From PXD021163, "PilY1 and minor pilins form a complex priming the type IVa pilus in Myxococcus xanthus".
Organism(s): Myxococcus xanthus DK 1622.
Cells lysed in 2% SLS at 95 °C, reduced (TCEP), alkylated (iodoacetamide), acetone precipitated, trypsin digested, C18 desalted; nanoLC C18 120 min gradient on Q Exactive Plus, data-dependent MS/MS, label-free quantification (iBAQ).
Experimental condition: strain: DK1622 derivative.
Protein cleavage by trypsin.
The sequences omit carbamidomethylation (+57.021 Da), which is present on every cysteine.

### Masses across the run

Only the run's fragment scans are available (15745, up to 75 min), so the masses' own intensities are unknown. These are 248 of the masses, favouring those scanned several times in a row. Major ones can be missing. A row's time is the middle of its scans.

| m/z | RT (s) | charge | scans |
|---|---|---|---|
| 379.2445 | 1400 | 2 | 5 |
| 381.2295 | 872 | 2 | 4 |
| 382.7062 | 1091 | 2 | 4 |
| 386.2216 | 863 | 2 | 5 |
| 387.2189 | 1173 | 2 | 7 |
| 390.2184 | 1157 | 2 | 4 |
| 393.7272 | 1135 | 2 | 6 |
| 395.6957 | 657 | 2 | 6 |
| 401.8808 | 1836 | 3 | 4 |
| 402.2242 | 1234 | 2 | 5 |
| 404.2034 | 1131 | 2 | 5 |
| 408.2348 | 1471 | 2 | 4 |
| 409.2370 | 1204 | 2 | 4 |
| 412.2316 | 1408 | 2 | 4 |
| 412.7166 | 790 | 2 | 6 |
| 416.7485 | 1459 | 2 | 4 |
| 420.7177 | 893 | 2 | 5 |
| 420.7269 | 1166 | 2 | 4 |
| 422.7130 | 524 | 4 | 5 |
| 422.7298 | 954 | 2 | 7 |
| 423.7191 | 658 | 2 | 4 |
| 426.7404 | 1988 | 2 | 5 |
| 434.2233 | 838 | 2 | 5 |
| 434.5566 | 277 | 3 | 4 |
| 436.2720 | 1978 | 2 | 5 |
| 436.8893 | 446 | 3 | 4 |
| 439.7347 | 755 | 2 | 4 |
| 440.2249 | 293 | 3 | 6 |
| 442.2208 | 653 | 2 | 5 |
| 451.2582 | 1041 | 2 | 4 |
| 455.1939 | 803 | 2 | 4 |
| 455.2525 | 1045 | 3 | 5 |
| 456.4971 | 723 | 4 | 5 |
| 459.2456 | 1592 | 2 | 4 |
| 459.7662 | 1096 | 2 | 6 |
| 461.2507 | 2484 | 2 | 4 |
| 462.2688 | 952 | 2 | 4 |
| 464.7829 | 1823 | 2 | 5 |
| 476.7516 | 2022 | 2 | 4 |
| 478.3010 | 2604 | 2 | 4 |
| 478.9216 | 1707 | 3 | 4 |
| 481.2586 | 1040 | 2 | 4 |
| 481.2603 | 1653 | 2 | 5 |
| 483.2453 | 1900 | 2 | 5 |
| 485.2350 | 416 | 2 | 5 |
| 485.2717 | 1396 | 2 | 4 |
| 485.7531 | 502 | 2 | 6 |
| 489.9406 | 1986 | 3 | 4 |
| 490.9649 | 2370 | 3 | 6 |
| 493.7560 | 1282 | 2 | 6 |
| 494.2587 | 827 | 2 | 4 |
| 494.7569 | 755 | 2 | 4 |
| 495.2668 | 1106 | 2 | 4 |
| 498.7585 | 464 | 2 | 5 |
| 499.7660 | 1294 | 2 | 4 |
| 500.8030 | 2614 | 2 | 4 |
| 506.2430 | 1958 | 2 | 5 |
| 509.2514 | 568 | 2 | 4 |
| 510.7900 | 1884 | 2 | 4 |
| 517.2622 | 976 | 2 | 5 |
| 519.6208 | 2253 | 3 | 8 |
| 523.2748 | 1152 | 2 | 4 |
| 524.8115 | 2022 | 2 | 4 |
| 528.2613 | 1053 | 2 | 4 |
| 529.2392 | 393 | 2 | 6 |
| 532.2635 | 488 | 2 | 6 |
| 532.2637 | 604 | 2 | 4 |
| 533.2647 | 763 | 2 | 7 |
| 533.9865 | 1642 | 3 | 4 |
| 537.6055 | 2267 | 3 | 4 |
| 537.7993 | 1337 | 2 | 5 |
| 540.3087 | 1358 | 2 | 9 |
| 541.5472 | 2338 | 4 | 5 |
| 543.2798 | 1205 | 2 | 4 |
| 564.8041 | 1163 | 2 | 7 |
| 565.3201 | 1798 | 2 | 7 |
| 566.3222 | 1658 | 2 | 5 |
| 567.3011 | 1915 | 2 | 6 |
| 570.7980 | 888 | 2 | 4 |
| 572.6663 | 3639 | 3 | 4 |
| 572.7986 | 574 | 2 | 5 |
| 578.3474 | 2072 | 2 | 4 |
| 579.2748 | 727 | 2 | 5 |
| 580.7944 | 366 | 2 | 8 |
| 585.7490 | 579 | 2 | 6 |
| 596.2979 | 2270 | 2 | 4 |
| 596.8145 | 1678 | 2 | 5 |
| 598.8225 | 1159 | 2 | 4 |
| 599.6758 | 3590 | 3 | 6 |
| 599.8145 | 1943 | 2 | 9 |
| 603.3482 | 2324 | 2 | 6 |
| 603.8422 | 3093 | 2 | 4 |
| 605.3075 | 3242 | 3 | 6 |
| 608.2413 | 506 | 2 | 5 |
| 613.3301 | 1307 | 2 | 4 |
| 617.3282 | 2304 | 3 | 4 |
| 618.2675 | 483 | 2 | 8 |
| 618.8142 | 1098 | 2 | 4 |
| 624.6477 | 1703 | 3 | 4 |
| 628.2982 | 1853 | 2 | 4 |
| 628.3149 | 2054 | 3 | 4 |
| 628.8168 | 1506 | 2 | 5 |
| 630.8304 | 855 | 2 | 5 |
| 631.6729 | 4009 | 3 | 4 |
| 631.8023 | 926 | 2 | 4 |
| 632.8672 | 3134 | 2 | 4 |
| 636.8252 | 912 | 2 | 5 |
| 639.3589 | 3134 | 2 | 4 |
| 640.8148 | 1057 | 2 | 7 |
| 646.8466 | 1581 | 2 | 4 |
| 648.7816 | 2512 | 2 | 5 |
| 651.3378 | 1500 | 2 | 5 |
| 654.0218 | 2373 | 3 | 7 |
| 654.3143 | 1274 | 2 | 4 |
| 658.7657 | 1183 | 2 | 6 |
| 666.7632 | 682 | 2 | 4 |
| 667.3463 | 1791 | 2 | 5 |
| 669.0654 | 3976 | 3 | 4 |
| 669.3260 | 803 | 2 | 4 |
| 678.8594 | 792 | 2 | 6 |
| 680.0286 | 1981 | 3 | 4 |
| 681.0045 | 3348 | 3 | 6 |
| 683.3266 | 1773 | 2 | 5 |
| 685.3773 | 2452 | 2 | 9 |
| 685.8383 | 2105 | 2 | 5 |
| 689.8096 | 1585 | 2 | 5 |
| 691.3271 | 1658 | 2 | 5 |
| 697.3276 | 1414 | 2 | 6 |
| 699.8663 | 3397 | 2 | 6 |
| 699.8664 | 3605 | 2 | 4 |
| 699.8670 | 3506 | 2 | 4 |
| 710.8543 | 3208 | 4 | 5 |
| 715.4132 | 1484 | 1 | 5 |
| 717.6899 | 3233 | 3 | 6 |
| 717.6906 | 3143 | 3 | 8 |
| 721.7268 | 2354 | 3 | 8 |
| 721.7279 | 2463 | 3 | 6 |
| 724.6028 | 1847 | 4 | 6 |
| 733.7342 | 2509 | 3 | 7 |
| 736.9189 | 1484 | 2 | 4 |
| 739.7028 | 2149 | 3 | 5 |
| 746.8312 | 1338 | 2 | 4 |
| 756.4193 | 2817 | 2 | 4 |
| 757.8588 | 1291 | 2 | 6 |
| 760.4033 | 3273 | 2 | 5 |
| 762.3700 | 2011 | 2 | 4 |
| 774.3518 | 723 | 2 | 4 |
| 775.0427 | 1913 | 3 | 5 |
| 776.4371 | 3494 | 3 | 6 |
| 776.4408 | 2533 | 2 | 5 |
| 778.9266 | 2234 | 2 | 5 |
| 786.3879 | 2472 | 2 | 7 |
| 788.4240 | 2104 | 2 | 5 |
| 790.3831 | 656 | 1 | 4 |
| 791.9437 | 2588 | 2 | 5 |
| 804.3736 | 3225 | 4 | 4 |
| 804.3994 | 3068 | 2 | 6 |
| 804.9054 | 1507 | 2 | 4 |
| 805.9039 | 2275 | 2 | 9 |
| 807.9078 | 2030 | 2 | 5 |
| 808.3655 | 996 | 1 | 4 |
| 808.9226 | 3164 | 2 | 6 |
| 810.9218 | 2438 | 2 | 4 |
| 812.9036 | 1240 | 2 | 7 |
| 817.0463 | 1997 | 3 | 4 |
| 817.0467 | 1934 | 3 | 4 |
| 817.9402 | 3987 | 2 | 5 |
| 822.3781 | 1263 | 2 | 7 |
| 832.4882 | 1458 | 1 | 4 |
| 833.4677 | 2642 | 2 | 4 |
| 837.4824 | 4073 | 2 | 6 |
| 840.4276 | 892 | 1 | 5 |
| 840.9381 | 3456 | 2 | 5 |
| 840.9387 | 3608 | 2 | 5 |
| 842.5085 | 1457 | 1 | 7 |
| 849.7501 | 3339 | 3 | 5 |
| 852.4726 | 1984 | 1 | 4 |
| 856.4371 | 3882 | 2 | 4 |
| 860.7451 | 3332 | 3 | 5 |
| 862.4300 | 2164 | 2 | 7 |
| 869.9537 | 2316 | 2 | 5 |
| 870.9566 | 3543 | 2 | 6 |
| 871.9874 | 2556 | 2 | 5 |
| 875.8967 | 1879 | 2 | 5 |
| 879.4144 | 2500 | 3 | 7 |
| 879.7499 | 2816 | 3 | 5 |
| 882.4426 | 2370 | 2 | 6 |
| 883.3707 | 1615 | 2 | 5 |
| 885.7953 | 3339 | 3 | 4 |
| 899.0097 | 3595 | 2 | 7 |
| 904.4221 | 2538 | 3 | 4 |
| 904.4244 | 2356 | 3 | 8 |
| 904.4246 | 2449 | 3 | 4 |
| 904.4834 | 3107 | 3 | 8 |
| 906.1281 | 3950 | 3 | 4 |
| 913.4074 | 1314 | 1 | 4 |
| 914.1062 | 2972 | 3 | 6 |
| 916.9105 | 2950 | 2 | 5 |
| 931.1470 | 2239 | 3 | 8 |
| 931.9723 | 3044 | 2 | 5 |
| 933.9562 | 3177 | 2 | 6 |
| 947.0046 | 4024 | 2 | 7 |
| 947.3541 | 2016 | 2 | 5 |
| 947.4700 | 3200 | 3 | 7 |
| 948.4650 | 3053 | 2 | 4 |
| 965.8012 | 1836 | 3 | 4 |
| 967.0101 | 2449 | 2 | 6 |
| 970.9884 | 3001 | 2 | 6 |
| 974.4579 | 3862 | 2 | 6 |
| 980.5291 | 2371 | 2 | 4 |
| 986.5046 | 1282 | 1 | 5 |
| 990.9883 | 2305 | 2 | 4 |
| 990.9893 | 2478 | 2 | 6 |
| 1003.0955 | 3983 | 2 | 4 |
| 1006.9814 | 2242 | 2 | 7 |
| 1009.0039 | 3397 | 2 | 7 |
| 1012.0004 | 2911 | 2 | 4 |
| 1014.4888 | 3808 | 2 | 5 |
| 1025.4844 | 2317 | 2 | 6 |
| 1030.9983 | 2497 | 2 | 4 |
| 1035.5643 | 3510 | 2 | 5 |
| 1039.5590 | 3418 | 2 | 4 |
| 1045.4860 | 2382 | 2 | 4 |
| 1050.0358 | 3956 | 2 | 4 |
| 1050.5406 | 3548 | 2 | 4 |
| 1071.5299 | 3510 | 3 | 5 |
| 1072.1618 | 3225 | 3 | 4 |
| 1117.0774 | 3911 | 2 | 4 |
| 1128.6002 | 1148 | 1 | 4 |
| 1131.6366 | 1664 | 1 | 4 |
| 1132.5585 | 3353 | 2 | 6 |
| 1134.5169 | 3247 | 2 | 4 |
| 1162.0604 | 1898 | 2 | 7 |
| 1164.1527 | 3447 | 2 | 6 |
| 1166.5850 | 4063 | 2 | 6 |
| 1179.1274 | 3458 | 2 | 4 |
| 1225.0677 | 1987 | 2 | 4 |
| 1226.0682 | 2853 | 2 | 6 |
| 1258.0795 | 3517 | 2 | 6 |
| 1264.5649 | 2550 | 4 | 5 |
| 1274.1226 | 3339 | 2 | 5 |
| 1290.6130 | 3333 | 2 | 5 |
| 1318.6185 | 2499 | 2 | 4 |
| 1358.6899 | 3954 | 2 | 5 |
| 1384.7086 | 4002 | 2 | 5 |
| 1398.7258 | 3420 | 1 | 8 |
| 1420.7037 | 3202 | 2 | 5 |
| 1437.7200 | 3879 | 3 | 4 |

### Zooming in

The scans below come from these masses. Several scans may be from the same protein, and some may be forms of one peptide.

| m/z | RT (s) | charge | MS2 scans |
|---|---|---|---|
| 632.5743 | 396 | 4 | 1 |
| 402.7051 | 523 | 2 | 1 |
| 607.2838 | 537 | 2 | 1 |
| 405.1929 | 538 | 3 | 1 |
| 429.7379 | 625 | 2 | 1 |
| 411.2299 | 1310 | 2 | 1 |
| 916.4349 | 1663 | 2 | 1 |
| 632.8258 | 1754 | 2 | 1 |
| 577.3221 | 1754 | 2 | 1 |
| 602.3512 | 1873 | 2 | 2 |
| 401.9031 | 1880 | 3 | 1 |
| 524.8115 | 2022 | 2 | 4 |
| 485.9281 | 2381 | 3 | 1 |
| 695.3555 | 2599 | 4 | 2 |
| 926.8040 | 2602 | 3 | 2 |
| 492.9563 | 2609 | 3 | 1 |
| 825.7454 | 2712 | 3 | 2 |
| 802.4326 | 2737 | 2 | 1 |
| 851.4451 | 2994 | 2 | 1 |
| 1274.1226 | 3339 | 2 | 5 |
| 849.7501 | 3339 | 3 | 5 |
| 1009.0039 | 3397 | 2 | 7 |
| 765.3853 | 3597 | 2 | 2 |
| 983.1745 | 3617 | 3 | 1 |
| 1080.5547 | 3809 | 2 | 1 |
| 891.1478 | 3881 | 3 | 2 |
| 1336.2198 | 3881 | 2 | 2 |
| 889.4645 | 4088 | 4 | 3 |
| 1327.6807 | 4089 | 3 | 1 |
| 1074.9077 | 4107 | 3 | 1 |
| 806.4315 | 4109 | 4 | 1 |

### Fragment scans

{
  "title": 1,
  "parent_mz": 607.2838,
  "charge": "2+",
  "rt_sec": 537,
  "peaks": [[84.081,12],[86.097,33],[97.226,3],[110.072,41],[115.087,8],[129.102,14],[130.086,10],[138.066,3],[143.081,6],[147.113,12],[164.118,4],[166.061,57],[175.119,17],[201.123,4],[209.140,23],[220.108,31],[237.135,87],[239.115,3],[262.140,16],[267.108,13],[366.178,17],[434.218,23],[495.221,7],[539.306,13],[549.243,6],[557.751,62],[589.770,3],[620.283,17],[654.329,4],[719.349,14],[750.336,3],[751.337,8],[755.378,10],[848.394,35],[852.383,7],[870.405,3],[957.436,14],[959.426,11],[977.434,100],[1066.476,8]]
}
Explained peaks: immonium H at 110.072 | y1 at 175.119 | a2 at 209.140 | b2 at 237.135 | HE-28 internal at 239.115 | HE internal at 267.108 | b3 at 366.178 | y3 at 434.218 | b4 at 495.221 | y4 at 549.243 | y9^2 at 557.751 | y5 at 620.283 | y6 at 719.349 | y7 at 848.394 | y8-18 at 959.426 | y8 at 977.434
Match: VHEEVADMQR
Certainty: 99%
Also possible: n/a

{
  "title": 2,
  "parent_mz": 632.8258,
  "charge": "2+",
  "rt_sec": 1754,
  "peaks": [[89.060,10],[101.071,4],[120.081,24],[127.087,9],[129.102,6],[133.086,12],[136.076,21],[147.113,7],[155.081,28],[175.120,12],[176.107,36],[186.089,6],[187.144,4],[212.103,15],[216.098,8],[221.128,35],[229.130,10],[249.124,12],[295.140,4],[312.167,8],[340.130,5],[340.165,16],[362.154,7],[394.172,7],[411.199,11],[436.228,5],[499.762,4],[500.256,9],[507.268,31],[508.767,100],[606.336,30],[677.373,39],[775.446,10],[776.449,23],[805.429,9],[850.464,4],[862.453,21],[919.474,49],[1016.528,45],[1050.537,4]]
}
Explained peaks: immonium Q at 101.071 | immonium F at 120.081 | PG-28 internal at 127.087 | PG internal at 155.081 | y1 at 175.120 | GQ internal at 186.089 | PGG internal at 212.103 | a2 at 221.128 | b2 at 249.124 | PGGQA internal at 411.199 | y3 at 436.228 | y10-17^2 at 500.256 | y4 at 507.268 | y10^2 at 508.767 | y5 at 606.336 | y6 at 677.373 | y7 at 805.429 | y8 at 862.453 | y9 at 919.474 | y10 at 1016.528
Match: FTPGGQAVANFR
Certainty: 99%
Also possible: n/a

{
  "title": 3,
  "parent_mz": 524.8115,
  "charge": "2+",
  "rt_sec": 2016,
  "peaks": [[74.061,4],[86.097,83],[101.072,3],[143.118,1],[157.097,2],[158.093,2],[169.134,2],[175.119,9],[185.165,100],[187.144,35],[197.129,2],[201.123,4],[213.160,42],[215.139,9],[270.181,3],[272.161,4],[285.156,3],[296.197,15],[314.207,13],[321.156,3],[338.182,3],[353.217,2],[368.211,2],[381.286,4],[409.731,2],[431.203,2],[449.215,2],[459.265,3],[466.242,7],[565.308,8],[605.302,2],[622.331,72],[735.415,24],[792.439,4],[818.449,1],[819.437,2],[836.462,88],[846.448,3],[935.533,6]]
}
Explained peaks: immonium T at 74.061 | immonium L/I at 86.097 | immonium Q at 101.072 | GV internal at 157.097 | y1-17 at 158.093 | y1 at 175.119 | a2 at 185.165 | TL-28 internal at 187.144 | TL-18 internal at 197.129 | VT internal at 201.123 | b2 at 213.160 | TL internal at 215.139 | LGV internal at 270.181 | TLG internal at 272.161 | GVQ internal at 285.156 | b3-18 at 296.197 | b3 at 314.207 | y2-17 at 321.156 | y2 at 338.182 | y6^2 at 368.211 | y7-18^2 at 409.731 | y3-17 at 449.215 | y8-18^2 at 459.265 | y3 at 466.242 | y4 at 565.308 | y5-17 at 605.302 | y5 at 622.331 | y6 at 735.415 | y7-18 at 818.449 | y7-17 at 819.437 | y7 at 836.462 | y8 at 935.533
Match: LVTLGVQYR
Certainty: 99%
Also possible: n/a

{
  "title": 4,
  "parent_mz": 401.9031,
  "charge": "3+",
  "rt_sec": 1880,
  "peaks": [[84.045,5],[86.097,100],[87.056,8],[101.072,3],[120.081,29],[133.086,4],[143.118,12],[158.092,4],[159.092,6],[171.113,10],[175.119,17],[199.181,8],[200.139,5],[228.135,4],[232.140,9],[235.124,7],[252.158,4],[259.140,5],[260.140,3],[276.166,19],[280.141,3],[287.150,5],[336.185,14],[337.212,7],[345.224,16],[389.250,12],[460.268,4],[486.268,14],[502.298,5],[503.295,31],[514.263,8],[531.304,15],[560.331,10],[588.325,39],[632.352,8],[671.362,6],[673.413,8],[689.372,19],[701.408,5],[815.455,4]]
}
Explained peaks: immonium L/I at 86.097 | immonium N at 87.056 | immonium F at 120.081 | GL-28 internal at 143.118 | y1-17 at 158.092 | GL internal at 171.113 | y1 at 175.119 | LN-28 internal at 200.139 | LN internal at 228.135 | y2-17 at 259.140 | y2 at 276.166 | b2-17 at 287.150 | y3 at 389.250 | b4 at 460.268 | y4-17 at 486.268 | y4 at 503.295 | b5 at 531.304 | a6 at 560.331 | b6 at 588.325 | a7 at 673.413 | b7 at 701.408 | b8 at 815.455
Match: FRVGAGLNITR
Certainty: 99%
Also possible: n/a

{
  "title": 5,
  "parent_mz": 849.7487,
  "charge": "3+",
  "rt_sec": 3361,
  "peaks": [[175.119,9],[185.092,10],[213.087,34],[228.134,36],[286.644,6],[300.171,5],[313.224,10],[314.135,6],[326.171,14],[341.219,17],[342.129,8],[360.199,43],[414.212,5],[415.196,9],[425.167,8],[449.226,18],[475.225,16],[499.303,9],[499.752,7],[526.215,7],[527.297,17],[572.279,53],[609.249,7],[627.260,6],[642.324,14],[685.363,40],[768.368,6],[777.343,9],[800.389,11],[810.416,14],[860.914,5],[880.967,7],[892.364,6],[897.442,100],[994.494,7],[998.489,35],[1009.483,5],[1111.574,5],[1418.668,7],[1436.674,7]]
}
Explained peaks: y1 at 175.119 | PS internal at 185.092 | DP internal at 213.087 | b3 at 228.134 | y5^2 at 286.644 | LW internal at 300.171 | a4 at 313.224 | TPD internal at 314.135 | PDL internal at 326.171 | b4 at 341.219 | PDE internal at 342.129 | y3 at 360.199 | LWD internal at 415.196 | y8^2 at 449.226 | y4 at 475.225 | a5 at 499.303 | y9^2 at 499.752 | PSPDE internal at 526.215 | b5 at 527.297 | y5 at 572.279 | PSPDET internal at 627.260 | b6 at 642.324 | y6 at 685.363 | y14-18^2 at 768.368 | y7 at 800.389 | b8 at 810.416 | y8 at 897.442 | b10 at 994.494 | y9 at 998.489 | y10 at 1111.574 | b14-18 at 1418.668 | b14 at 1436.674
Match: AGVLWDPAPSPDETLTPDLPDANR
Certainty: 99%
Also possible: n/a

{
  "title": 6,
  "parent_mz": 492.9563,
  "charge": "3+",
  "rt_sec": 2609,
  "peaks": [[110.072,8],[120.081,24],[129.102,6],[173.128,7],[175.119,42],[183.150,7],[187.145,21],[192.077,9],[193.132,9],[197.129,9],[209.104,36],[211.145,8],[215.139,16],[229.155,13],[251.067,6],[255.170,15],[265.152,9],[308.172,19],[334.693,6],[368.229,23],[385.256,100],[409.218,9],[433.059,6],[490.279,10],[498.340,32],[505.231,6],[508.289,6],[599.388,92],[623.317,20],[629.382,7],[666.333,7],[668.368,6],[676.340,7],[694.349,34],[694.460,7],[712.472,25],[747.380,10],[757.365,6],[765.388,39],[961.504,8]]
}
Explained peaks: immonium H at 110.072 | y1 at 175.119 | IP-28 internal at 183.150 | LT-28 internal at 187.145 | y3^2 at 193.132 | LT-18 internal at 197.129 | b2 at 209.104 | IP internal at 211.145 | LT internal at 215.139 | b3 at 308.172 | y3-17 at 368.229 | y3 at 385.256 | b4 at 409.218 | b5-18 at 490.279 | y4 at 498.340 | b5 at 508.289 | y5 at 599.388 | b6 at 623.317 | b7-18 at 676.340 | b7 at 694.349 | y6-18 at 694.460 | y6 at 712.472 | b8-18 at 747.380 | b8 at 765.388 | b10-18 at 961.504
Match: AHVTVDAALTIPLR
Certainty: 99%
Also possible: n/a

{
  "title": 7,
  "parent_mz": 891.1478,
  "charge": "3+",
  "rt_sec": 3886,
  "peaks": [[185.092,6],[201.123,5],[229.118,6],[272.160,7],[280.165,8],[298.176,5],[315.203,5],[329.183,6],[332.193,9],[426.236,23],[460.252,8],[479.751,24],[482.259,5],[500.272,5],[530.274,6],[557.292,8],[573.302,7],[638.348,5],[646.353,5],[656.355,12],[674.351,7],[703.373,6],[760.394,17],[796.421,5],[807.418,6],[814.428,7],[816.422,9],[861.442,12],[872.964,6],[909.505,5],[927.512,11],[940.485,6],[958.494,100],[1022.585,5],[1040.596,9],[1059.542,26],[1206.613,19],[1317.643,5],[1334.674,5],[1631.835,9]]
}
Explained peaks: PS internal at 185.092 | a2 at 201.123 | b2 at 229.118 | VTA internal at 272.160 | y5^2 at 280.165 | LPS internal at 298.176 | SLQ internal at 329.183 | y3 at 332.193 | PSLQ internal at 426.236 | y4 at 460.252 | y10^2 at 479.751 | b5-18 at 482.259 | b5 at 500.272 | y11^2 at 530.274 | b6 at 557.292 | PSLQF internal at 573.302 | b7-18 at 638.348 | y6 at 646.353 | b7 at 656.355 | PSLQFT internal at 674.351 | y7 at 703.373 | y8 at 760.394 | b9-18 at 796.421 | y16-18^2 at 807.418 | b9 at 814.428 | y16^2 at 816.422 | y9 at 861.442 | y17^2 at 872.964 | b10-18 at 909.505 | b10 at 927.512 | y10-18 at 940.485 | y10 at 958.494 | b11-18 at 1022.585 | b11 at 1040.596 | y11 at 1059.542 | y12 at 1206.613 | y13-17 at 1317.643 | y13 at 1334.674 | y16 at 1631.835
Match: LDVTAGVTGILPSLQFTPTGGSVQGQK
Certainty: 99%
Also possible: n/a

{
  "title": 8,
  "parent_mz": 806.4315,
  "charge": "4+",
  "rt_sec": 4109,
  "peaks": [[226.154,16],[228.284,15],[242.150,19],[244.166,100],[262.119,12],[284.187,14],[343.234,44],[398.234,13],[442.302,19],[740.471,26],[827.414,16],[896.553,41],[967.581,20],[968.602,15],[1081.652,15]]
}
Explained peaks: y2-18 at 226.154 | b3 at 242.150 | y2 at 244.166 | FN internal at 262.119 | y3 at 343.234 | y4 at 442.302 | y7 at 740.471 | y9 at 896.553 | y10 at 967.581 | y11 at 1081.652
Match: ALGFVTSEGQVHLGGAGWGLGFNAGVQAVVVPK
Certainty: 90%
Also possible: n/a

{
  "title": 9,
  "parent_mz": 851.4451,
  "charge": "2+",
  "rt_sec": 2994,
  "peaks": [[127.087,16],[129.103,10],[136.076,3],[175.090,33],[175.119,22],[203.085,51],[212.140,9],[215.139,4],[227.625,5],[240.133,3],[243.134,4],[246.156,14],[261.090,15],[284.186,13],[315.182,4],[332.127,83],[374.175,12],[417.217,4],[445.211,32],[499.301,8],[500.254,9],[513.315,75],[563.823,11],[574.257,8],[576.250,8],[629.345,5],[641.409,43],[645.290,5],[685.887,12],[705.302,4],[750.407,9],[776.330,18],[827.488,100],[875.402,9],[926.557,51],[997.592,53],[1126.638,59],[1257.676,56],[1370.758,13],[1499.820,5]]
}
Explained peaks: a2 at 175.090 | y1 at 175.119 | b2 at 203.085 | EL-28 internal at 215.139 | EL internal at 243.134 | y2 at 246.156 | ME internal at 261.090 | WK internal at 315.182 | b3 at 332.127 | MEL internal at 374.175 | a4 at 417.217 | b4 at 445.211 | y9^2 at 499.301 | y5 at 513.315 | y10^2 at 563.823 | b5 at 576.250 | y11^2 at 629.345 | y6 at 641.409 | y12^2 at 685.887 | b6 at 705.302 | y13^2 at 750.407 | b7 at 776.330 | y7 at 827.488 | b8 at 875.402 | y8 at 926.557 | y9 at 997.592 | y10 at 1126.638 | y11 at 1257.676 | y12 at 1370.758
Match: AMELMEAVWKPAVAR
Certainty: 99%
Also possible: n/a

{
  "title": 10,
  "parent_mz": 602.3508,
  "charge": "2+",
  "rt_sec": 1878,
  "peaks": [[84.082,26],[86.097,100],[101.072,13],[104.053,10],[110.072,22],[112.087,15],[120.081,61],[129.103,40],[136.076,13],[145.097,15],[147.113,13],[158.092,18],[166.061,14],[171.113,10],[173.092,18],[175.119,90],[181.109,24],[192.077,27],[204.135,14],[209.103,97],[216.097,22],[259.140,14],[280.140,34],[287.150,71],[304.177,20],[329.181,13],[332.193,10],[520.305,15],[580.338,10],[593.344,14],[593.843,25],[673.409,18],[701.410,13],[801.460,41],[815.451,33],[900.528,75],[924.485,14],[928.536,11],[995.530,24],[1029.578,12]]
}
The same neutral mass as scan 4, at another charge and at about the same time. Shared peaks include scan 4's b7, b8 and y1.
Explained peaks: immonium L/I at 86.097 | immonium R-17 at 112.087 | immonium F at 120.081 | y1-17 at 158.092 | GL internal at 171.113 | y1 at 175.119 | y2-17 at 259.140 | b2-17 at 287.150 | b2 at 304.177 | NIT internal at 329.181 | y10-17^2 at 520.305 | precursor-18^2 at 593.344 | precursor-17^2 at 593.843 | b7 at 701.410 | y8 at 801.460 | b8 at 815.451 | y9 at 900.528 | b9 at 928.536 | b10 at 1029.578
Match: FRVGAGLNITR
Certainty: 99%
Also possible: n/a

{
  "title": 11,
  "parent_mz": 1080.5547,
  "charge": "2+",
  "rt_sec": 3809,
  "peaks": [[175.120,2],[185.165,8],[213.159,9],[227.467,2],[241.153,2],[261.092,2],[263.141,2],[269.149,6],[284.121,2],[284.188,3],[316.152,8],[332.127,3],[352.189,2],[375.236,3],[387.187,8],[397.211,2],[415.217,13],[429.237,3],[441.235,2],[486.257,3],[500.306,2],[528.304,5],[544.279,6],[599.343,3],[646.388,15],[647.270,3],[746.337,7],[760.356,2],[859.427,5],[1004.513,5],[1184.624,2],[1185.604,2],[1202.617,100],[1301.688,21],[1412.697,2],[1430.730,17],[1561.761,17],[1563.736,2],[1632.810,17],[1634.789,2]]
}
Explained peaks: y1 at 175.120 | a2 at 185.165 | b2 at 213.159 | ME internal at 261.092 | SDI internal at 316.152 | AME internal at 332.127 | y3 at 375.236 | SDIA internal at 387.187 | b4-18 at 397.211 | b4 at 415.217 | a5 at 500.306 | b5 at 528.304 | y10-18^2 at 544.279 | b6 at 599.343 | y6 at 646.388 | b8 at 859.427 | y9 at 1004.513 | y11-18 at 1184.624 | y11-17 at 1185.604 | y11 at 1202.617 | y12 at 1301.688 | y13 at 1430.730 | y14 at 1561.761 | y15 at 1632.810
Match: LVSDIAMEVPTGWDTGLSLR
Certainty: 99%
Also possible: n/a

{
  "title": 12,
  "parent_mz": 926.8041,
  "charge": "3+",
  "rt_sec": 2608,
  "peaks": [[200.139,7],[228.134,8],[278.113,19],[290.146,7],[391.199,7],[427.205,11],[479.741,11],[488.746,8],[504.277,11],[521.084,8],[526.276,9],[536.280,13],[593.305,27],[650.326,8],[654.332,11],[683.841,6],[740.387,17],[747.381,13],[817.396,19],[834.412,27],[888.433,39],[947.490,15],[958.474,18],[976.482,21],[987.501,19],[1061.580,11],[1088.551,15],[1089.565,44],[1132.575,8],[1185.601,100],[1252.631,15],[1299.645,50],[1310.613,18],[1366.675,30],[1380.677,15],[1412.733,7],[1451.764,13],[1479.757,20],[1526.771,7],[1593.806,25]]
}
Explained peaks: NI-28 internal at 200.139 | NI internal at 228.134 | YN internal at 278.113 | y2 at 290.146 | IYN internal at 391.199 | y3 at 427.205 | b9-18^2 at 479.741 | b9^2 at 488.746 | y4 at 526.276 | b10-18^2 at 536.280 | y10^2 at 593.305 | y11^2 at 650.326 | y5 at 654.332 | b12^2 at 683.841 | b13^2 at 740.387 | y6 at 817.396 | y7 at 888.433 | b9-18 at 958.474 | b9 at 976.482 | y8 at 987.501 | a10 at 1061.580 | y9 at 1088.551 | b10 at 1089.565 | y10 at 1185.601 | b11 at 1252.631 | y11 at 1299.645 | b12 at 1366.675 | y12 at 1412.733 | a13 at 1451.764 | b13 at 1479.757 | y13 at 1526.771 | b14 at 1593.806
Match: FRAQESGLSIYNINPTVAYQVHDR
Certainty: 99%
Also possible: n/a

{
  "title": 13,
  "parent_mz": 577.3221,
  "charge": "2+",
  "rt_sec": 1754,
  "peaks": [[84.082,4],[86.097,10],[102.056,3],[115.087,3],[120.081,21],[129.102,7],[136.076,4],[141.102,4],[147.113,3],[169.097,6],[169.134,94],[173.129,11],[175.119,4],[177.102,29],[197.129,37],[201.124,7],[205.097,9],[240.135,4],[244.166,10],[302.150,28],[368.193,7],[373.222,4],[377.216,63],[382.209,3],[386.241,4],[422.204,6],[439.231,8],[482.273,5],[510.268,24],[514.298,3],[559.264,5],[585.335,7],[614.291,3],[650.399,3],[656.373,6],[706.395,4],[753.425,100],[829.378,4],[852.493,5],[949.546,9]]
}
Explained peaks: immonium K-17 at 84.082 | immonium F at 120.081 | y1-18 at 129.102 | PA-28 internal at 141.102 | y1 at 147.113 | PA internal at 169.097 | PV-28 internal at 169.134 | a2 at 177.102 | PV internal at 197.129 | b2 at 205.097 | PAA internal at 240.135 | y2 at 244.166 | b3 at 302.150 | PAAQ internal at 368.193 | y8^2 at 377.216 | y4 at 386.241 | PAAQA internal at 439.231 | PAAQAA internal at 510.268 | y5 at 514.298 | y6 at 585.335 | y7 at 656.373 | y8 at 753.425 | y9 at 852.493 | y10 at 949.546
Match: GFPVPAAQAAPK
Certainty: 99%
Also possible: n/a

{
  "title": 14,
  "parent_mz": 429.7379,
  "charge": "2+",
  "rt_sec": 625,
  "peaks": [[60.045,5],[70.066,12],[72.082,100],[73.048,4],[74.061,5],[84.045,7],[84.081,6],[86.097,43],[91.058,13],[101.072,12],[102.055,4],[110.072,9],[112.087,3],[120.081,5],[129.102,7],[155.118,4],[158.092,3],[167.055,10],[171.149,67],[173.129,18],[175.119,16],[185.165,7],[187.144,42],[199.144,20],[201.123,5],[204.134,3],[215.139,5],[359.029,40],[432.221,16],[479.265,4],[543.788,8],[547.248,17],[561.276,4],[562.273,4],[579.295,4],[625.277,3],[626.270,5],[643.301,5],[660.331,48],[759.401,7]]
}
Explained peaks: immonium V at 72.082 | immonium E-18 at 84.045 | immonium L/I at 86.097 | immonium Q at 101.072 | immonium E at 102.055 | immonium R-17 at 112.087 | y1-17 at 158.092 | a2 at 171.149 | y1 at 175.119 | b2 at 199.144 | y3 at 432.221 | y4 at 547.248 | y5-17 at 643.301 | y5 at 660.331 | y6 at 759.401
Match: VVIDQER
Certainty: 99%
Also possible: n/a

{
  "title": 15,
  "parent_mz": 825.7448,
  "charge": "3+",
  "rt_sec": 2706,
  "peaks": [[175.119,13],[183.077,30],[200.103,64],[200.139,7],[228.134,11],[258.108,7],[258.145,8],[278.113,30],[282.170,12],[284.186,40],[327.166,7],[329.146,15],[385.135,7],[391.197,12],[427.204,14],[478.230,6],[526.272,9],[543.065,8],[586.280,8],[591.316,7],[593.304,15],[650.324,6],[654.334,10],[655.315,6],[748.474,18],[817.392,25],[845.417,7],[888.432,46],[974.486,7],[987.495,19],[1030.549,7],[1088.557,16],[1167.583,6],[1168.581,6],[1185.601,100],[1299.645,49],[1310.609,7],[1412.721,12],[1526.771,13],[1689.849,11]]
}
Against scan 12, this peptide measures about 303.18 Da lighter. Shared peaks include scan 12's y8, y9, y10, y10^2, y11, y11^2, y12 and y13.
Explained peaks: y1 at 175.119 | b2-17 at 183.077 | b2 at 200.103 | NI-28 internal at 200.139 | NI internal at 228.134 | QE internal at 258.108 | SGL internal at 258.145 | YN internal at 278.113 | b3 at 329.146 | IYN internal at 391.197 | y3 at 427.204 | SIYN internal at 478.230 | y4 at 526.272 | b6 at 586.280 | y10^2 at 593.304 | y11^2 at 650.324 | y5 at 654.334 | y6 at 817.392 | y14^2 at 845.417 | y7 at 888.432 | y8 at 987.495 | y9 at 1088.557 | y10-18 at 1167.583 | y10-17 at 1168.581 | y10 at 1185.601 | y11 at 1299.645 | y12 at 1412.721 | y13 at 1526.771 | y14 at 1689.849
Match: AQESGLSIYNINPTVAYQVHDR
Certainty: 99%
Also possible: n/a

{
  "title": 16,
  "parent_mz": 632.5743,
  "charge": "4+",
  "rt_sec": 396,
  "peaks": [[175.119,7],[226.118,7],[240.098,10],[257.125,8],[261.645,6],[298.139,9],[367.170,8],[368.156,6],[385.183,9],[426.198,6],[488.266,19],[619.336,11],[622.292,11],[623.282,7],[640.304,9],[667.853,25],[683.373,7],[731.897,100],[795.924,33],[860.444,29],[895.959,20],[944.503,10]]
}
Explained peaks: QP internal at 226.118 | b2-17 at 240.098 | b2 at 257.125 | PAE internal at 298.139 | b3-18 at 367.170 | b3-17 at 368.156 | b3 at 385.183 | PAEGA internal at 426.198 | y12^3 at 488.266 | y10^2 at 619.336 | b6-18 at 622.292 | b6-17 at 623.282 | b6 at 640.304 | y11^2 at 683.373 | y12^2 at 731.897 | y14^2 at 795.924 | y15^2 at 860.444 | y16^2 at 895.959 | y17^2 at 944.503
Match: QQQPGTPAEGAPQQEQAQRPPRK
Certainty: 90%
Also possible: n/a

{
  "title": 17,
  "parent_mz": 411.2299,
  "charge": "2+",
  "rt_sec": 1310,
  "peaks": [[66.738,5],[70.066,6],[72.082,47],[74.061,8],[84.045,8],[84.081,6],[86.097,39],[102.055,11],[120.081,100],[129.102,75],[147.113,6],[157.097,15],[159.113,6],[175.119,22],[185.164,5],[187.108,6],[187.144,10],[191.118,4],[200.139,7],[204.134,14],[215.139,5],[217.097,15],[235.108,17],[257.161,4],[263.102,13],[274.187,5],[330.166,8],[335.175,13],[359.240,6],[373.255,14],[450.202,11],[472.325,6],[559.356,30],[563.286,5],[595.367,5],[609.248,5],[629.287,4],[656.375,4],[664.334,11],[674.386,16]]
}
Explained peaks: immonium V at 72.082 | immonium F at 120.081 | SV-28 internal at 159.113 | y1 at 175.119 | SV internal at 187.108 | a2 at 235.108 | y2-17 at 257.161 | b2 at 263.102 | y2 at 274.187 | y3 at 373.255 | y4 at 472.325 | y5 at 559.356 | y6-18 at 656.375 | y6 at 674.386
Match: FDSVVVR
Certainty: 99%
Also possible: n/a
Probable co-eluting peptide: GVTLDMGK [z=2] - y1 at 147.113 | b2 at 157.097 | y2 at 204.134 | y3 at 335.175 | y4 at 450.202 | y5 at 563.286 | y6 at 664.334

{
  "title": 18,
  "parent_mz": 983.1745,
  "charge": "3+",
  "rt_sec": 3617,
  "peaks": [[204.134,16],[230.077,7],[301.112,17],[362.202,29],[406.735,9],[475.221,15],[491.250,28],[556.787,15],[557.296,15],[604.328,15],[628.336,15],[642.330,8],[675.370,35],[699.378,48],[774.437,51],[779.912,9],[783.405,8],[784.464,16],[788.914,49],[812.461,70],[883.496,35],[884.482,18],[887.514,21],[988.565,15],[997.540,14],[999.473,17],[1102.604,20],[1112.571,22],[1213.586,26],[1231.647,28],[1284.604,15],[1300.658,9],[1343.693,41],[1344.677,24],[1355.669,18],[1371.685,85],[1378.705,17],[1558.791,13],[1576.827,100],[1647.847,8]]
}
Explained peaks: y2 at 204.134 | ND internal at 230.077 | AND internal at 301.112 | y4 at 362.202 | b8^2 at 406.735 | PTFE internal at 475.221 | y5 at 491.250 | b11^2 at 556.787 | b5 at 557.296 | y6 at 604.328 | b6 at 628.336 | y7 at 675.370 | b7 at 699.378 | y8 at 774.437 | y15-18^2 at 779.912 | a8 at 784.464 | y15^2 at 788.914 | b8 at 812.461 | b9 at 883.496 | y9 at 887.514 | y10 at 988.565 | b10 at 997.540 | y11 at 1102.604 | b11 at 1112.571 | y12 at 1231.647 | b13 at 1300.658 | a14 at 1343.693 | b14 at 1371.685 | y13 at 1378.705 | y15-18 at 1558.791 | y15 at 1576.827 | y16 at 1647.847
Match: TRGELAAIANDTSAPTFENTIVALESAGK
Certainty: 99%
Also possible: n/a

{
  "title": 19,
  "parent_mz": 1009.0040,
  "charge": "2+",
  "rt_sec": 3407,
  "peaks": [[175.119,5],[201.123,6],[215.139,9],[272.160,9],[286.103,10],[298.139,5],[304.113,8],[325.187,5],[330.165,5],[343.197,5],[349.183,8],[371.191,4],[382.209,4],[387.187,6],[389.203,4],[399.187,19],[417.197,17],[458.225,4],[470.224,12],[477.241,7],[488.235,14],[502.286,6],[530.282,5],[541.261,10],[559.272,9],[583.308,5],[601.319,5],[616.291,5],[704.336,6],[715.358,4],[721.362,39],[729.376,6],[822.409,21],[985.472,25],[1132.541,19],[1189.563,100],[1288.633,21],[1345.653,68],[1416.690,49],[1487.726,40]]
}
Explained peaks: y1 at 175.119 | SL internal at 201.123 | b2 at 215.139 | SLA internal at 272.160 | TDS-18 internal at 286.103 | TDS internal at 304.113 | b3 at 330.165 | SLAA internal at 343.197 | y3 at 349.183 | DSLA internal at 387.187 | a4 at 389.203 | b4-18 at 399.187 | b4 at 417.197 | y5 at 477.241 | a5 at 502.286 | b5 at 530.282 | b6-18 at 583.308 | b6 at 601.319 | y7-17 at 704.336 | y7 at 721.362 | b8 at 729.376 | y8 at 822.409 | y9 at 985.472 | y10 at 1132.541 | y11 at 1189.563 | y12 at 1288.633 | y13 at 1345.653 | y14 at 1416.690 | y15 at 1487.726
Match: ITDSLAAGVGFYTPFGASSR
Certainty: 50%
Also possible: LTDSLAAGVGFYTPFGASSR 50%
I/L variants: identical fragment masses.

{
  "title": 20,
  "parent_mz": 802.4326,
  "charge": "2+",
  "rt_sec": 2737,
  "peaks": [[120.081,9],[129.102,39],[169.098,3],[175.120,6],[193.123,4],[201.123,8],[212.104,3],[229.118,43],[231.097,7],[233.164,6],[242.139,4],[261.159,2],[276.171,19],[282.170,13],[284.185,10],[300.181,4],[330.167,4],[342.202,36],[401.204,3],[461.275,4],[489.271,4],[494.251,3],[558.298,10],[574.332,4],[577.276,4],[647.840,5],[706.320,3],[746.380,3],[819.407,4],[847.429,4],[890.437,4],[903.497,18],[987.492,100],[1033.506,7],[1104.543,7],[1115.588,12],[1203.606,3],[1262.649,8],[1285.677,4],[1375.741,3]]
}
Explained peaks: immonium F at 120.081 | PA internal at 169.098 | y1 at 175.120 | a2 at 201.123 | b2 at 229.118 | LF-28 internal at 233.164 | LF internal at 261.159 | FK internal at 276.171 | b3 at 342.202 | y7-18^2 at 401.204 | a4 at 461.275 | b4 at 489.271 | y9^2 at 494.251 | y10^2 at 558.298 | y5 at 577.276 | y6 at 706.320 | y7 at 819.407 | y8 at 890.437 | y9 at 987.492 | y10 at 1115.588 | y11 at 1262.649 | y12 at 1375.741
Match: VELFKPALEAAMER
Certainty: 99%
Also possible: n/a

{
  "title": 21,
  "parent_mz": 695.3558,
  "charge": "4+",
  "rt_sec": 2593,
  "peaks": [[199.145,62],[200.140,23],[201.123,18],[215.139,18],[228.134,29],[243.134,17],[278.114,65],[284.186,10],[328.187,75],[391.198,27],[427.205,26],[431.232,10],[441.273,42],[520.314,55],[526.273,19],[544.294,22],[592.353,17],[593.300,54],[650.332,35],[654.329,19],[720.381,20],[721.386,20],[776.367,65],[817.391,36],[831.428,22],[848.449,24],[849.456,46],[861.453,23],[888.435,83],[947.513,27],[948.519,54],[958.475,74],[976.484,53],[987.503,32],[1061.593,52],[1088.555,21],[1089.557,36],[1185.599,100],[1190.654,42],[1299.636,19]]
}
The same neutral mass as scan 12, in a different charge state and at about the same time. Recurring here: scan 12's y6, y7, y8, y9, y10, y10^2, y11 and y11^2.
Explained peaks: NI-28 internal at 200.140 | LS internal at 201.123 | NI internal at 228.134 | b4-18^2 at 243.134 | YN internal at 278.114 | IYN internal at 391.198 | y3 at 427.205 | y4 at 526.273 | y10^2 at 593.300 | y11^2 at 650.332 | y5 at 654.329 | b7 at 776.367 | y6 at 817.391 | y7 at 888.435 | b9-18 at 958.475 | b9 at 976.484 | y8 at 987.503 | y9 at 1088.555 | b10 at 1089.557 | y10 at 1185.599 | y11 at 1299.636
Match: FRAQESGLSIYNINPTVAYQVHDR
Certainty: 99%
Also possible: n/a

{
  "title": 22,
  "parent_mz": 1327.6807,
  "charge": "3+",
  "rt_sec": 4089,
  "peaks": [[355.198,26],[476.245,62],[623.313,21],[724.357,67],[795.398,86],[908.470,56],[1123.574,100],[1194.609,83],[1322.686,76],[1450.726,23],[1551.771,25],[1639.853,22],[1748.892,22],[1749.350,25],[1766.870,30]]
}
Explained peaks: b4-18 at 355.198 | y4 at 476.245 | y5 at 623.313 | y6 at 724.357 | y7 at 795.398 | y10 at 1123.574 | y11 at 1194.609 | y13 at 1450.726 | y14 at 1551.771 | y16 at 1766.870
Match: LTGTLTSEATTLAHLQSFLTQTNTQQASQLATFTAER
Certainty: 90%
Also possible: n/a

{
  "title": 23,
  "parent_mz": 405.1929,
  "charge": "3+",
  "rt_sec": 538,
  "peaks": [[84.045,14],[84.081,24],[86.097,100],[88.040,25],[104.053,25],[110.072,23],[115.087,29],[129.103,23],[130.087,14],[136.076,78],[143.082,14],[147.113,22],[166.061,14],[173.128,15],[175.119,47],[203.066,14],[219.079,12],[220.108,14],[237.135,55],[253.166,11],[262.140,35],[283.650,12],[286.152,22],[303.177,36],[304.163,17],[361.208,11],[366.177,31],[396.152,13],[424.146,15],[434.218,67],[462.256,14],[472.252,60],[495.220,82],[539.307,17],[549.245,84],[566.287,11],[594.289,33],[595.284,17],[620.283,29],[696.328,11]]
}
Same neutral mass as scan 1, in a different charge state and at about the same time. Recurring here: scan 1's b2, b3, b4, y1, y3, y4 and y5.
Explained peaks: immonium E-18 at 84.045 | immonium D at 88.040 | immonium M at 104.053 | immonium H at 110.072 | y1 at 175.119 | b2 at 237.135 | y2-17 at 286.152 | y2 at 303.177 | b3 at 366.177 | HEE internal at 396.152 | y3 at 434.218 | b4 at 495.220 | y4 at 549.245 | b5 at 594.289 | y5 at 620.283
Match: VHEEVADMQR
Certainty: 99%
Also possible: n/a

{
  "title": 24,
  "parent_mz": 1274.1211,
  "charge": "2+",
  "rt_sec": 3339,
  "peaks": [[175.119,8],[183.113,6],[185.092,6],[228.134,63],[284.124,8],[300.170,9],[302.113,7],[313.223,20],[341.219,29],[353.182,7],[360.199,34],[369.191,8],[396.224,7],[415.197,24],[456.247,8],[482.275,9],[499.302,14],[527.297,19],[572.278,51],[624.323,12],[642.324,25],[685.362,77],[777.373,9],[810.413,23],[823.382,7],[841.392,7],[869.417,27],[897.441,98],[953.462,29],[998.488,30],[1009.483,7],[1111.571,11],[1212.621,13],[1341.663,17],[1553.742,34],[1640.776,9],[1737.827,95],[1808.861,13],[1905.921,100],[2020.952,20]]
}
Same neutral mass as scan 5, in a different charge state and at about the same time. Shared peaks include scan 5's b8, y1, y3, y5, y6, y8, y9 and y10.
Explained peaks: y1 at 175.119 | PS internal at 185.092 | b3 at 228.134 | DPA internal at 284.124 | LW internal at 300.170 | WD internal at 302.113 | a4 at 313.223 | b4 at 341.219 | PAPS internal at 353.182 | y3 at 360.199 | LWD internal at 415.197 | a5 at 499.302 | b5 at 527.297 | y5 at 572.278 | b6 at 642.324 | y6 at 685.362 | y14^2 at 777.373 | b8 at 810.413 | y16^2 at 869.417 | y8 at 897.441 | y18^2 at 953.462 | y9 at 998.488 | y10 at 1111.571 | y11 at 1212.621 | y12 at 1341.663 | y14 at 1553.742 | y15 at 1640.776 | y16 at 1737.827 | y17 at 1808.861 | y18 at 1905.921 | y19 at 2020.952
Match: AGVLWDPAPSPDETLTPDLPDANR
Certainty: 99%
Also possible: n/a

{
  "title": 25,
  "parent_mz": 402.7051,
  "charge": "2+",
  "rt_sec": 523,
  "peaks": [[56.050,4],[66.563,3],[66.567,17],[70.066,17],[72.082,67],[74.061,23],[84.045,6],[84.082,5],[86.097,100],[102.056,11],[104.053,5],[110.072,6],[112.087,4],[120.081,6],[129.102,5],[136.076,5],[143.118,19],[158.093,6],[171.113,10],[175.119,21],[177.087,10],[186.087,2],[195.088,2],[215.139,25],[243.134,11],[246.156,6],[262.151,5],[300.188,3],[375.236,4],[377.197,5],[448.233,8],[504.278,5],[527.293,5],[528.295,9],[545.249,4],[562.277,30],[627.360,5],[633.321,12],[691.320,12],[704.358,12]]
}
Explained peaks: immonium E-18 at 84.045 | immonium L/I at 86.097 | immonium E at 102.056 | immonium M at 104.053 | immonium R-17 at 112.087 | y1-17 at 158.093 | y1 at 175.119 | NA internal at 186.087 | a2 at 215.139 | b2 at 243.134 | y2 at 246.156 | y3 at 377.197 | y4 at 448.233 | y5-17 at 545.249 | y5 at 562.277 | y6 at 691.320
Match: LENAMAR
Certainty: 99%
Also possible: n/a

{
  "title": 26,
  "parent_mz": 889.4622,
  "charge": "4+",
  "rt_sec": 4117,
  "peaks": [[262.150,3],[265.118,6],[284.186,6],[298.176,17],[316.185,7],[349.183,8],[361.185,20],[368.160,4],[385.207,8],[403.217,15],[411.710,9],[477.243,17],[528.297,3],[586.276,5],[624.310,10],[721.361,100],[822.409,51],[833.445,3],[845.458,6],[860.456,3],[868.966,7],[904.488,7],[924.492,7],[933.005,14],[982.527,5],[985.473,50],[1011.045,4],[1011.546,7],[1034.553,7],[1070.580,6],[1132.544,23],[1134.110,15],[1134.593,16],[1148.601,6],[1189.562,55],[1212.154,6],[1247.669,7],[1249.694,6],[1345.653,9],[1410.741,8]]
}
Explained peaks: y2 at 262.150 | YT internal at 265.118 | b3-18 at 298.176 | b3 at 316.185 | y3 at 349.183 | y7^2 at 361.185 | GFY internal at 368.160 | b4-18 at 385.207 | b4 at 403.217 | y8^2 at 411.710 | y5 at 477.243 | PPPHV internal at 528.297 | y11-18^2 at 586.276 | y6 at 624.310 | y7 at 721.361 | y8 at 822.409 | y9 at 985.473 | b19^2 at 1034.553 | y10 at 1132.544 | b22^2 at 1134.110 | b11 at 1148.601 | y11 at 1189.562 | b24^2 at 1212.154 | b12 at 1247.669 | y13 at 1345.653 | b13 at 1410.741
Match: TTLSPPPHVFAVYKITDSLAAGVGFYTPFGASSR
Certainty: 50%
Also possible: TTLSPPPHVFAVYKLTDSLAAGVGFYTPFGASSR 50%
I/L variants: identical fragment masses.

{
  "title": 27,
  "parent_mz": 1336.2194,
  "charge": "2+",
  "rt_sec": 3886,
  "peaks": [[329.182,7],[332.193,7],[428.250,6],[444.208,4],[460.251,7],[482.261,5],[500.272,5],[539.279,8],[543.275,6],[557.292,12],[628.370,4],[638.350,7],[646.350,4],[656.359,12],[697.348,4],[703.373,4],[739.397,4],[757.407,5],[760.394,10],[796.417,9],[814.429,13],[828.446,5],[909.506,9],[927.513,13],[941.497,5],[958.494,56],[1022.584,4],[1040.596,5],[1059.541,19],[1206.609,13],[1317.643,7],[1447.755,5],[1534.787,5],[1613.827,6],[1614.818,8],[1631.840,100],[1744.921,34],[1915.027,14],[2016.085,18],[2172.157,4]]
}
Same neutral mass as scan 7, in a different charge state and at about the same time. Recurring here: that scan's y4, y6, y7, y8, y10, y11, y12 and y16.
Explained peaks: SLQ internal at 329.182 | y3 at 332.193 | y4 at 460.251 | b5-18 at 482.261 | b5 at 500.272 | b6-18 at 539.279 | b6 at 557.292 | a7 at 628.370 | b7-18 at 638.350 | y6 at 646.350 | b7 at 656.359 | y7 at 703.373 | b8-18 at 739.397 | b8 at 757.407 | y8 at 760.394 | b9-18 at 796.417 | b9 at 814.429 | b10-18 at 909.506 | b10 at 927.513 | y10 at 958.494 | b11-18 at 1022.584 | b11 at 1040.596 | y11 at 1059.541 | y12 at 1206.609 | y13-17 at 1317.643 | y14 at 1447.755 | y15 at 1534.787 | y16-18 at 1613.827 | y16-17 at 1614.818 | y16 at 1631.840 | y17 at 1744.921 | y19 at 1915.027 | y20 at 2016.085 | y22 at 2172.157
Match: LDVTAGVTGILPSLQFTPTGGSVQGQK
Certainty: 99%
Also possible: n/a

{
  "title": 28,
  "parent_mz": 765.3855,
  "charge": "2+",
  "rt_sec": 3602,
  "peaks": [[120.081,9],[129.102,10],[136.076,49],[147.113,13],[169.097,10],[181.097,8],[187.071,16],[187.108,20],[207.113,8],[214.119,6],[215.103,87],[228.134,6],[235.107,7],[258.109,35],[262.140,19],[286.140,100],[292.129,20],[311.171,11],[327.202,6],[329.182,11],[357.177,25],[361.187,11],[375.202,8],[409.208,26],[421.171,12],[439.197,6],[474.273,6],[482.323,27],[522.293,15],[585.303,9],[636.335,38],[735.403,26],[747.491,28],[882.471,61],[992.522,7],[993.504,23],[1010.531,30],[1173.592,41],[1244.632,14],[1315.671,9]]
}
Explained peaks: immonium F at 120.081 | y1-18 at 129.102 | immonium Y at 136.076 | y1 at 147.113 | DA internal at 187.071 | a2 at 187.108 | AY-28 internal at 207.113 | VN internal at 214.119 | b2 at 215.103 | NL internal at 228.134 | AY internal at 235.107 | DAA internal at 258.109 | y2 at 262.140 | b3 at 286.140 | YQ internal at 292.129 | VNL internal at 327.202 | a4 at 329.182 | b4 at 357.177 | FVN internal at 361.187 | QFV internal at 375.202 | y3 at 409.208 | DAAY internal at 421.171 | YQF internal at 439.197 | FVNL internal at 474.273 | y4 at 522.293 | y5 at 636.335 | y6 at 735.403 | y7 at 882.471 | y8-18 at 992.522 | y8-17 at 993.504 | y8 at 1010.531 | y9 at 1173.592 | y10 at 1244.632 | y11 at 1315.671
Match: VDAAYQFVNLFDK
Certainty: 99%
Also possible: n/a

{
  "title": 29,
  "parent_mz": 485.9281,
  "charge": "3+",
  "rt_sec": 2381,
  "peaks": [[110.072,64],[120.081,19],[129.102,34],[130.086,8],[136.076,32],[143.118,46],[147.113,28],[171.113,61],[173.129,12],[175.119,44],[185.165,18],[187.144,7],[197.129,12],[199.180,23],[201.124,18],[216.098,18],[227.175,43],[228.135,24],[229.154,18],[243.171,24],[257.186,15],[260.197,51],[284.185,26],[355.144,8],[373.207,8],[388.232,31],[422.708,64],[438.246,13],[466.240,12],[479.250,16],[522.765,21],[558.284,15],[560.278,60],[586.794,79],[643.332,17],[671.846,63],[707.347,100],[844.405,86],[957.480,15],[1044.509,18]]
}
Explained peaks: immonium H at 110.072 | immonium F at 120.081 | a2 at 143.118 | b2 at 171.113 | SL-28 internal at 173.129 | y1 at 175.119 | SL internal at 201.124 | GAS internal at 216.098 | GLG internal at 228.135 | y3 at 388.232 | y7^2 at 422.708 | y8^2 at 479.250 | y9^2 at 522.765 | y10^2 at 558.284 | y5 at 560.278 | y11^2 at 586.794 | y12^2 at 643.332 | y13^2 at 671.846 | y6 at 707.347 | y7 at 844.405 | y8 at 957.480
Match: LGLGASLHFGDNVR
Certainty: 99%
Also possible: n/a

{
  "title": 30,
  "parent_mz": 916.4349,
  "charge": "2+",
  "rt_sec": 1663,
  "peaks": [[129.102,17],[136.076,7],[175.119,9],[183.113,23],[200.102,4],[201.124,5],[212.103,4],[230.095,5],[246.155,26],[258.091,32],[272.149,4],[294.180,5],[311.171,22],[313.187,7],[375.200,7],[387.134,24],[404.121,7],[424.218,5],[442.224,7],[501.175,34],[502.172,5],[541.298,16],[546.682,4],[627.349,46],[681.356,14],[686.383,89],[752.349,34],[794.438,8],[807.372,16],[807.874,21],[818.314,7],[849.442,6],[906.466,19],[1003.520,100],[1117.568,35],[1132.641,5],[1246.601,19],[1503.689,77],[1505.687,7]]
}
Explained peaks: immonium Y at 136.076 | y1 at 175.119 | b2-18 at 183.113 | b2 at 201.124 | NP internal at 212.103 | PC-28 internal at 230.095 | y2 at 246.155 | PC internal at 258.091 | b3-18 at 311.171 | y3 at 375.200 | PCE internal at 387.134 | CEN internal at 404.121 | PCEN internal at 501.175 | y6 at 686.383 | y13^2 at 752.349 | y14-18^2 at 807.372 | y14-17^2 at 807.874 | y7 at 849.442 | y8 at 906.466 | y9 at 1003.520 | y10 at 1117.568 | y11 at 1246.601 | y13 at 1503.689
Match: VTQPCENPGYPTLEAR
Certainty: 99%
Also possible: n/a

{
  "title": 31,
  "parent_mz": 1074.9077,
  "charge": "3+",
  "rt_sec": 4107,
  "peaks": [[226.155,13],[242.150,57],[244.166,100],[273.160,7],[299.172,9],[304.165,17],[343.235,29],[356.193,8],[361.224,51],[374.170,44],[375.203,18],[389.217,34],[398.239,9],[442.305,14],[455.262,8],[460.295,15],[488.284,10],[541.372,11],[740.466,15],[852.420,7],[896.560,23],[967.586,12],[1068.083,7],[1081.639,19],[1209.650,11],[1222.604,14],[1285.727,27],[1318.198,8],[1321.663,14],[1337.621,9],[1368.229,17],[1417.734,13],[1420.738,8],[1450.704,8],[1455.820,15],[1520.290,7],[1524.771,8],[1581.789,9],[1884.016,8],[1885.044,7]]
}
The same neutral mass as scan 8, at another charge and at about the same time. Shared peaks include scan 8's b3, y2, y3, y4, y7, y9, y10 and y11.
Explained peaks: y2-18 at 226.155 | b3 at 242.150 | y2 at 244.166 | VQA internal at 299.172 | GFV internal at 304.165 | y3 at 343.235 | AGVQ internal at 356.193 | a4 at 361.224 | GLGF internal at 375.203 | b4 at 389.217 | VQAV internal at 398.239 | y4 at 442.305 | a5 at 460.295 | b5 at 488.284 | y5 at 541.372 | y7 at 740.466 | y9 at 896.560 | y10 at 967.586 | y11 at 1081.639 | y25^2 at 1209.650 | y13 at 1285.727 | y28^2 at 1368.229 | y29^2 at 1417.734 | y15 at 1455.820 | b16 at 1524.771 | b17 at 1581.789 | y20 at 1884.016
Match: ALGFVTSEGQVHLGGAGWGLGFNAGVQAVVVPK
Certainty: 99%
Also possible: n/a

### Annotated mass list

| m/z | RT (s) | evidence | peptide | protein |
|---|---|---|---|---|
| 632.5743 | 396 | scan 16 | QQQPGTPAEGAPQQEQAQRPPRK | OB-fold nucleic acid binding domain protein (Q1D8J8) |
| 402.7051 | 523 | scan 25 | LENAMAR | dcp |
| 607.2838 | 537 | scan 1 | VHEEVADMQR | dcp |
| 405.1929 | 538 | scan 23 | VHEEVADMQR | dcp |
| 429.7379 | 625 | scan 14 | VVIDQER | NADH dehydrogenase I, G subunit (Q1D8S8) |
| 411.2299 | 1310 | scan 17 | FDSVVVR | Bacterial surface antigen (D15) domain-containing protein (Q1DD26) |
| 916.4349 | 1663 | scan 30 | VTQPCENPGYPTLEAR | Lipoprotein (Q1DBP9) |
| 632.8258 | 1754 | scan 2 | FTPGGQAVANFR | ssb |
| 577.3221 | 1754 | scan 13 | GFPVPAAQAAPK | dcp |
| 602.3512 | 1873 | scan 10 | FRVGAGLNITR | Outer membrane protein P1 (Q1CWS0) |
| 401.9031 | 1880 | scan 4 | FRVGAGLNITR | Outer membrane protein P1 (Q1CWS0) |
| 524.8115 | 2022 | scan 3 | LVTLGVQYR | Outer membrane protein P1 (Q1CWS0) |
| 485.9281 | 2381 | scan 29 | LGLGASLHFGDNVR | Bacterial surface antigen (D15) domain-containing protein (Q1DD26) |
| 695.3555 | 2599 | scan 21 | FRAQESGLSIYNINPTVAYQVHDR | Outer membrane protein P1 (Q1CWS0) |
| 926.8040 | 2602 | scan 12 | FRAQESGLSIYNINPTVAYQVHDR | Outer membrane protein P1 (Q1CWS0) |
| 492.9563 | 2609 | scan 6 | AHVTVDAALTIPLR | Bacterial surface antigen (D15) domain-containing protein (Q1DD26) |
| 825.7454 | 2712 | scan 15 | AQESGLSIYNINPTVAYQVHDR | Outer membrane protein P1 (Q1CWS0) |
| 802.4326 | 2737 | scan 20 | VELFKPALEAAMER | dcp |
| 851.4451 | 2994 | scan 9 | AMELMEAVWKPAVAR | dcp |
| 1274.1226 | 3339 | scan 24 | AGVLWDPAPSPDETLTPDLPDANR | Outer membrane protein P1 (Q1CWS0) |
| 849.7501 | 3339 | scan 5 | AGVLWDPAPSPDETLTPDLPDANR | Outer membrane protein P1 (Q1CWS0) |
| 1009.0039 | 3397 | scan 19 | ITDSLAAGVGFYTPFGASSR (I or L uncertain) | Outer membrane protein P1 (Q1CWS0) |
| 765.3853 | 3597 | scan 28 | VDAAYQFVNLFDK | Outer membrane protein P1 (Q1CWS0) |
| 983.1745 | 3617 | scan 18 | TRGELAAIANDTSAPTFENTIVALESAGK | dcp |
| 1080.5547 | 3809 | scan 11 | LVSDIAMEVPTGWDTGLSLR | Bacterial surface antigen (D15) domain-containing protein (Q1DD26) |
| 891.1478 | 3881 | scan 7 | LDVTAGVTGILPSLQFTPTGGSVQGQK | Outer membrane protein P1 (Q1CWS0) |
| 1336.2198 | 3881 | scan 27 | LDVTAGVTGILPSLQFTPTGGSVQGQK | Outer membrane protein P1 (Q1CWS0) |
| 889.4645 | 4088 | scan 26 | TTLSPPPHVFAVYKITDSLAAGVGFYTPFGASSR (I or L uncertain) | Outer membrane protein P1 (Q1CWS0) |
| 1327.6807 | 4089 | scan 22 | LTGTLTSEATTLAHLQSFLTQTNTQQASQLATFTAER | Lipoprotein (Q1DBP9) |
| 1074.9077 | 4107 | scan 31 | ALGFVTSEGQVHLGGAGWGLGFNAGVQAVVVPK | Outer membrane protein P1 (Q1CWS0) |
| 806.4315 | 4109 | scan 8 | ALGFVTSEGQVHLGGAGWGLGFNAGVQAVVVPK | Outer membrane protein P1 (Q1CWS0) |

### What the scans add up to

- Scans 1, 9, 13, 18, 20, 23 and 25: 6 peptides of Peptidyl-dipeptidase Dcp (dcp, Q1DA16). These scans cover residues 69-111, 330-336, 341-365 and 722-733 of its 737 residues.
- Scans 3, 4, 5, 7, 8, 10, 12, 15, 19, 21, 24, 26, 27, 28 and 31: 10 peptides of Outer membrane protein P1 (MXAN_7040, Q1CWS0). These scans cover residues 60-120, 129-163, 171-212, 320-343 and 359-371 of its 397 residues.
- Scans 6, 11, 17 and 29: 4 peptides of Bacterial surface antigen (D15) domain-containing protein (MXAN_1188, Q1DD26). These scans cover residues 479-492, 623-629, 690-709 and 777-790 of its 815 residues.
- Scans 22 and 30: 2 peptides of Lipoprotein (MXAN_1672, Q1DBP9). These scans cover residues 142-178 and 202-217 of its 259 residues.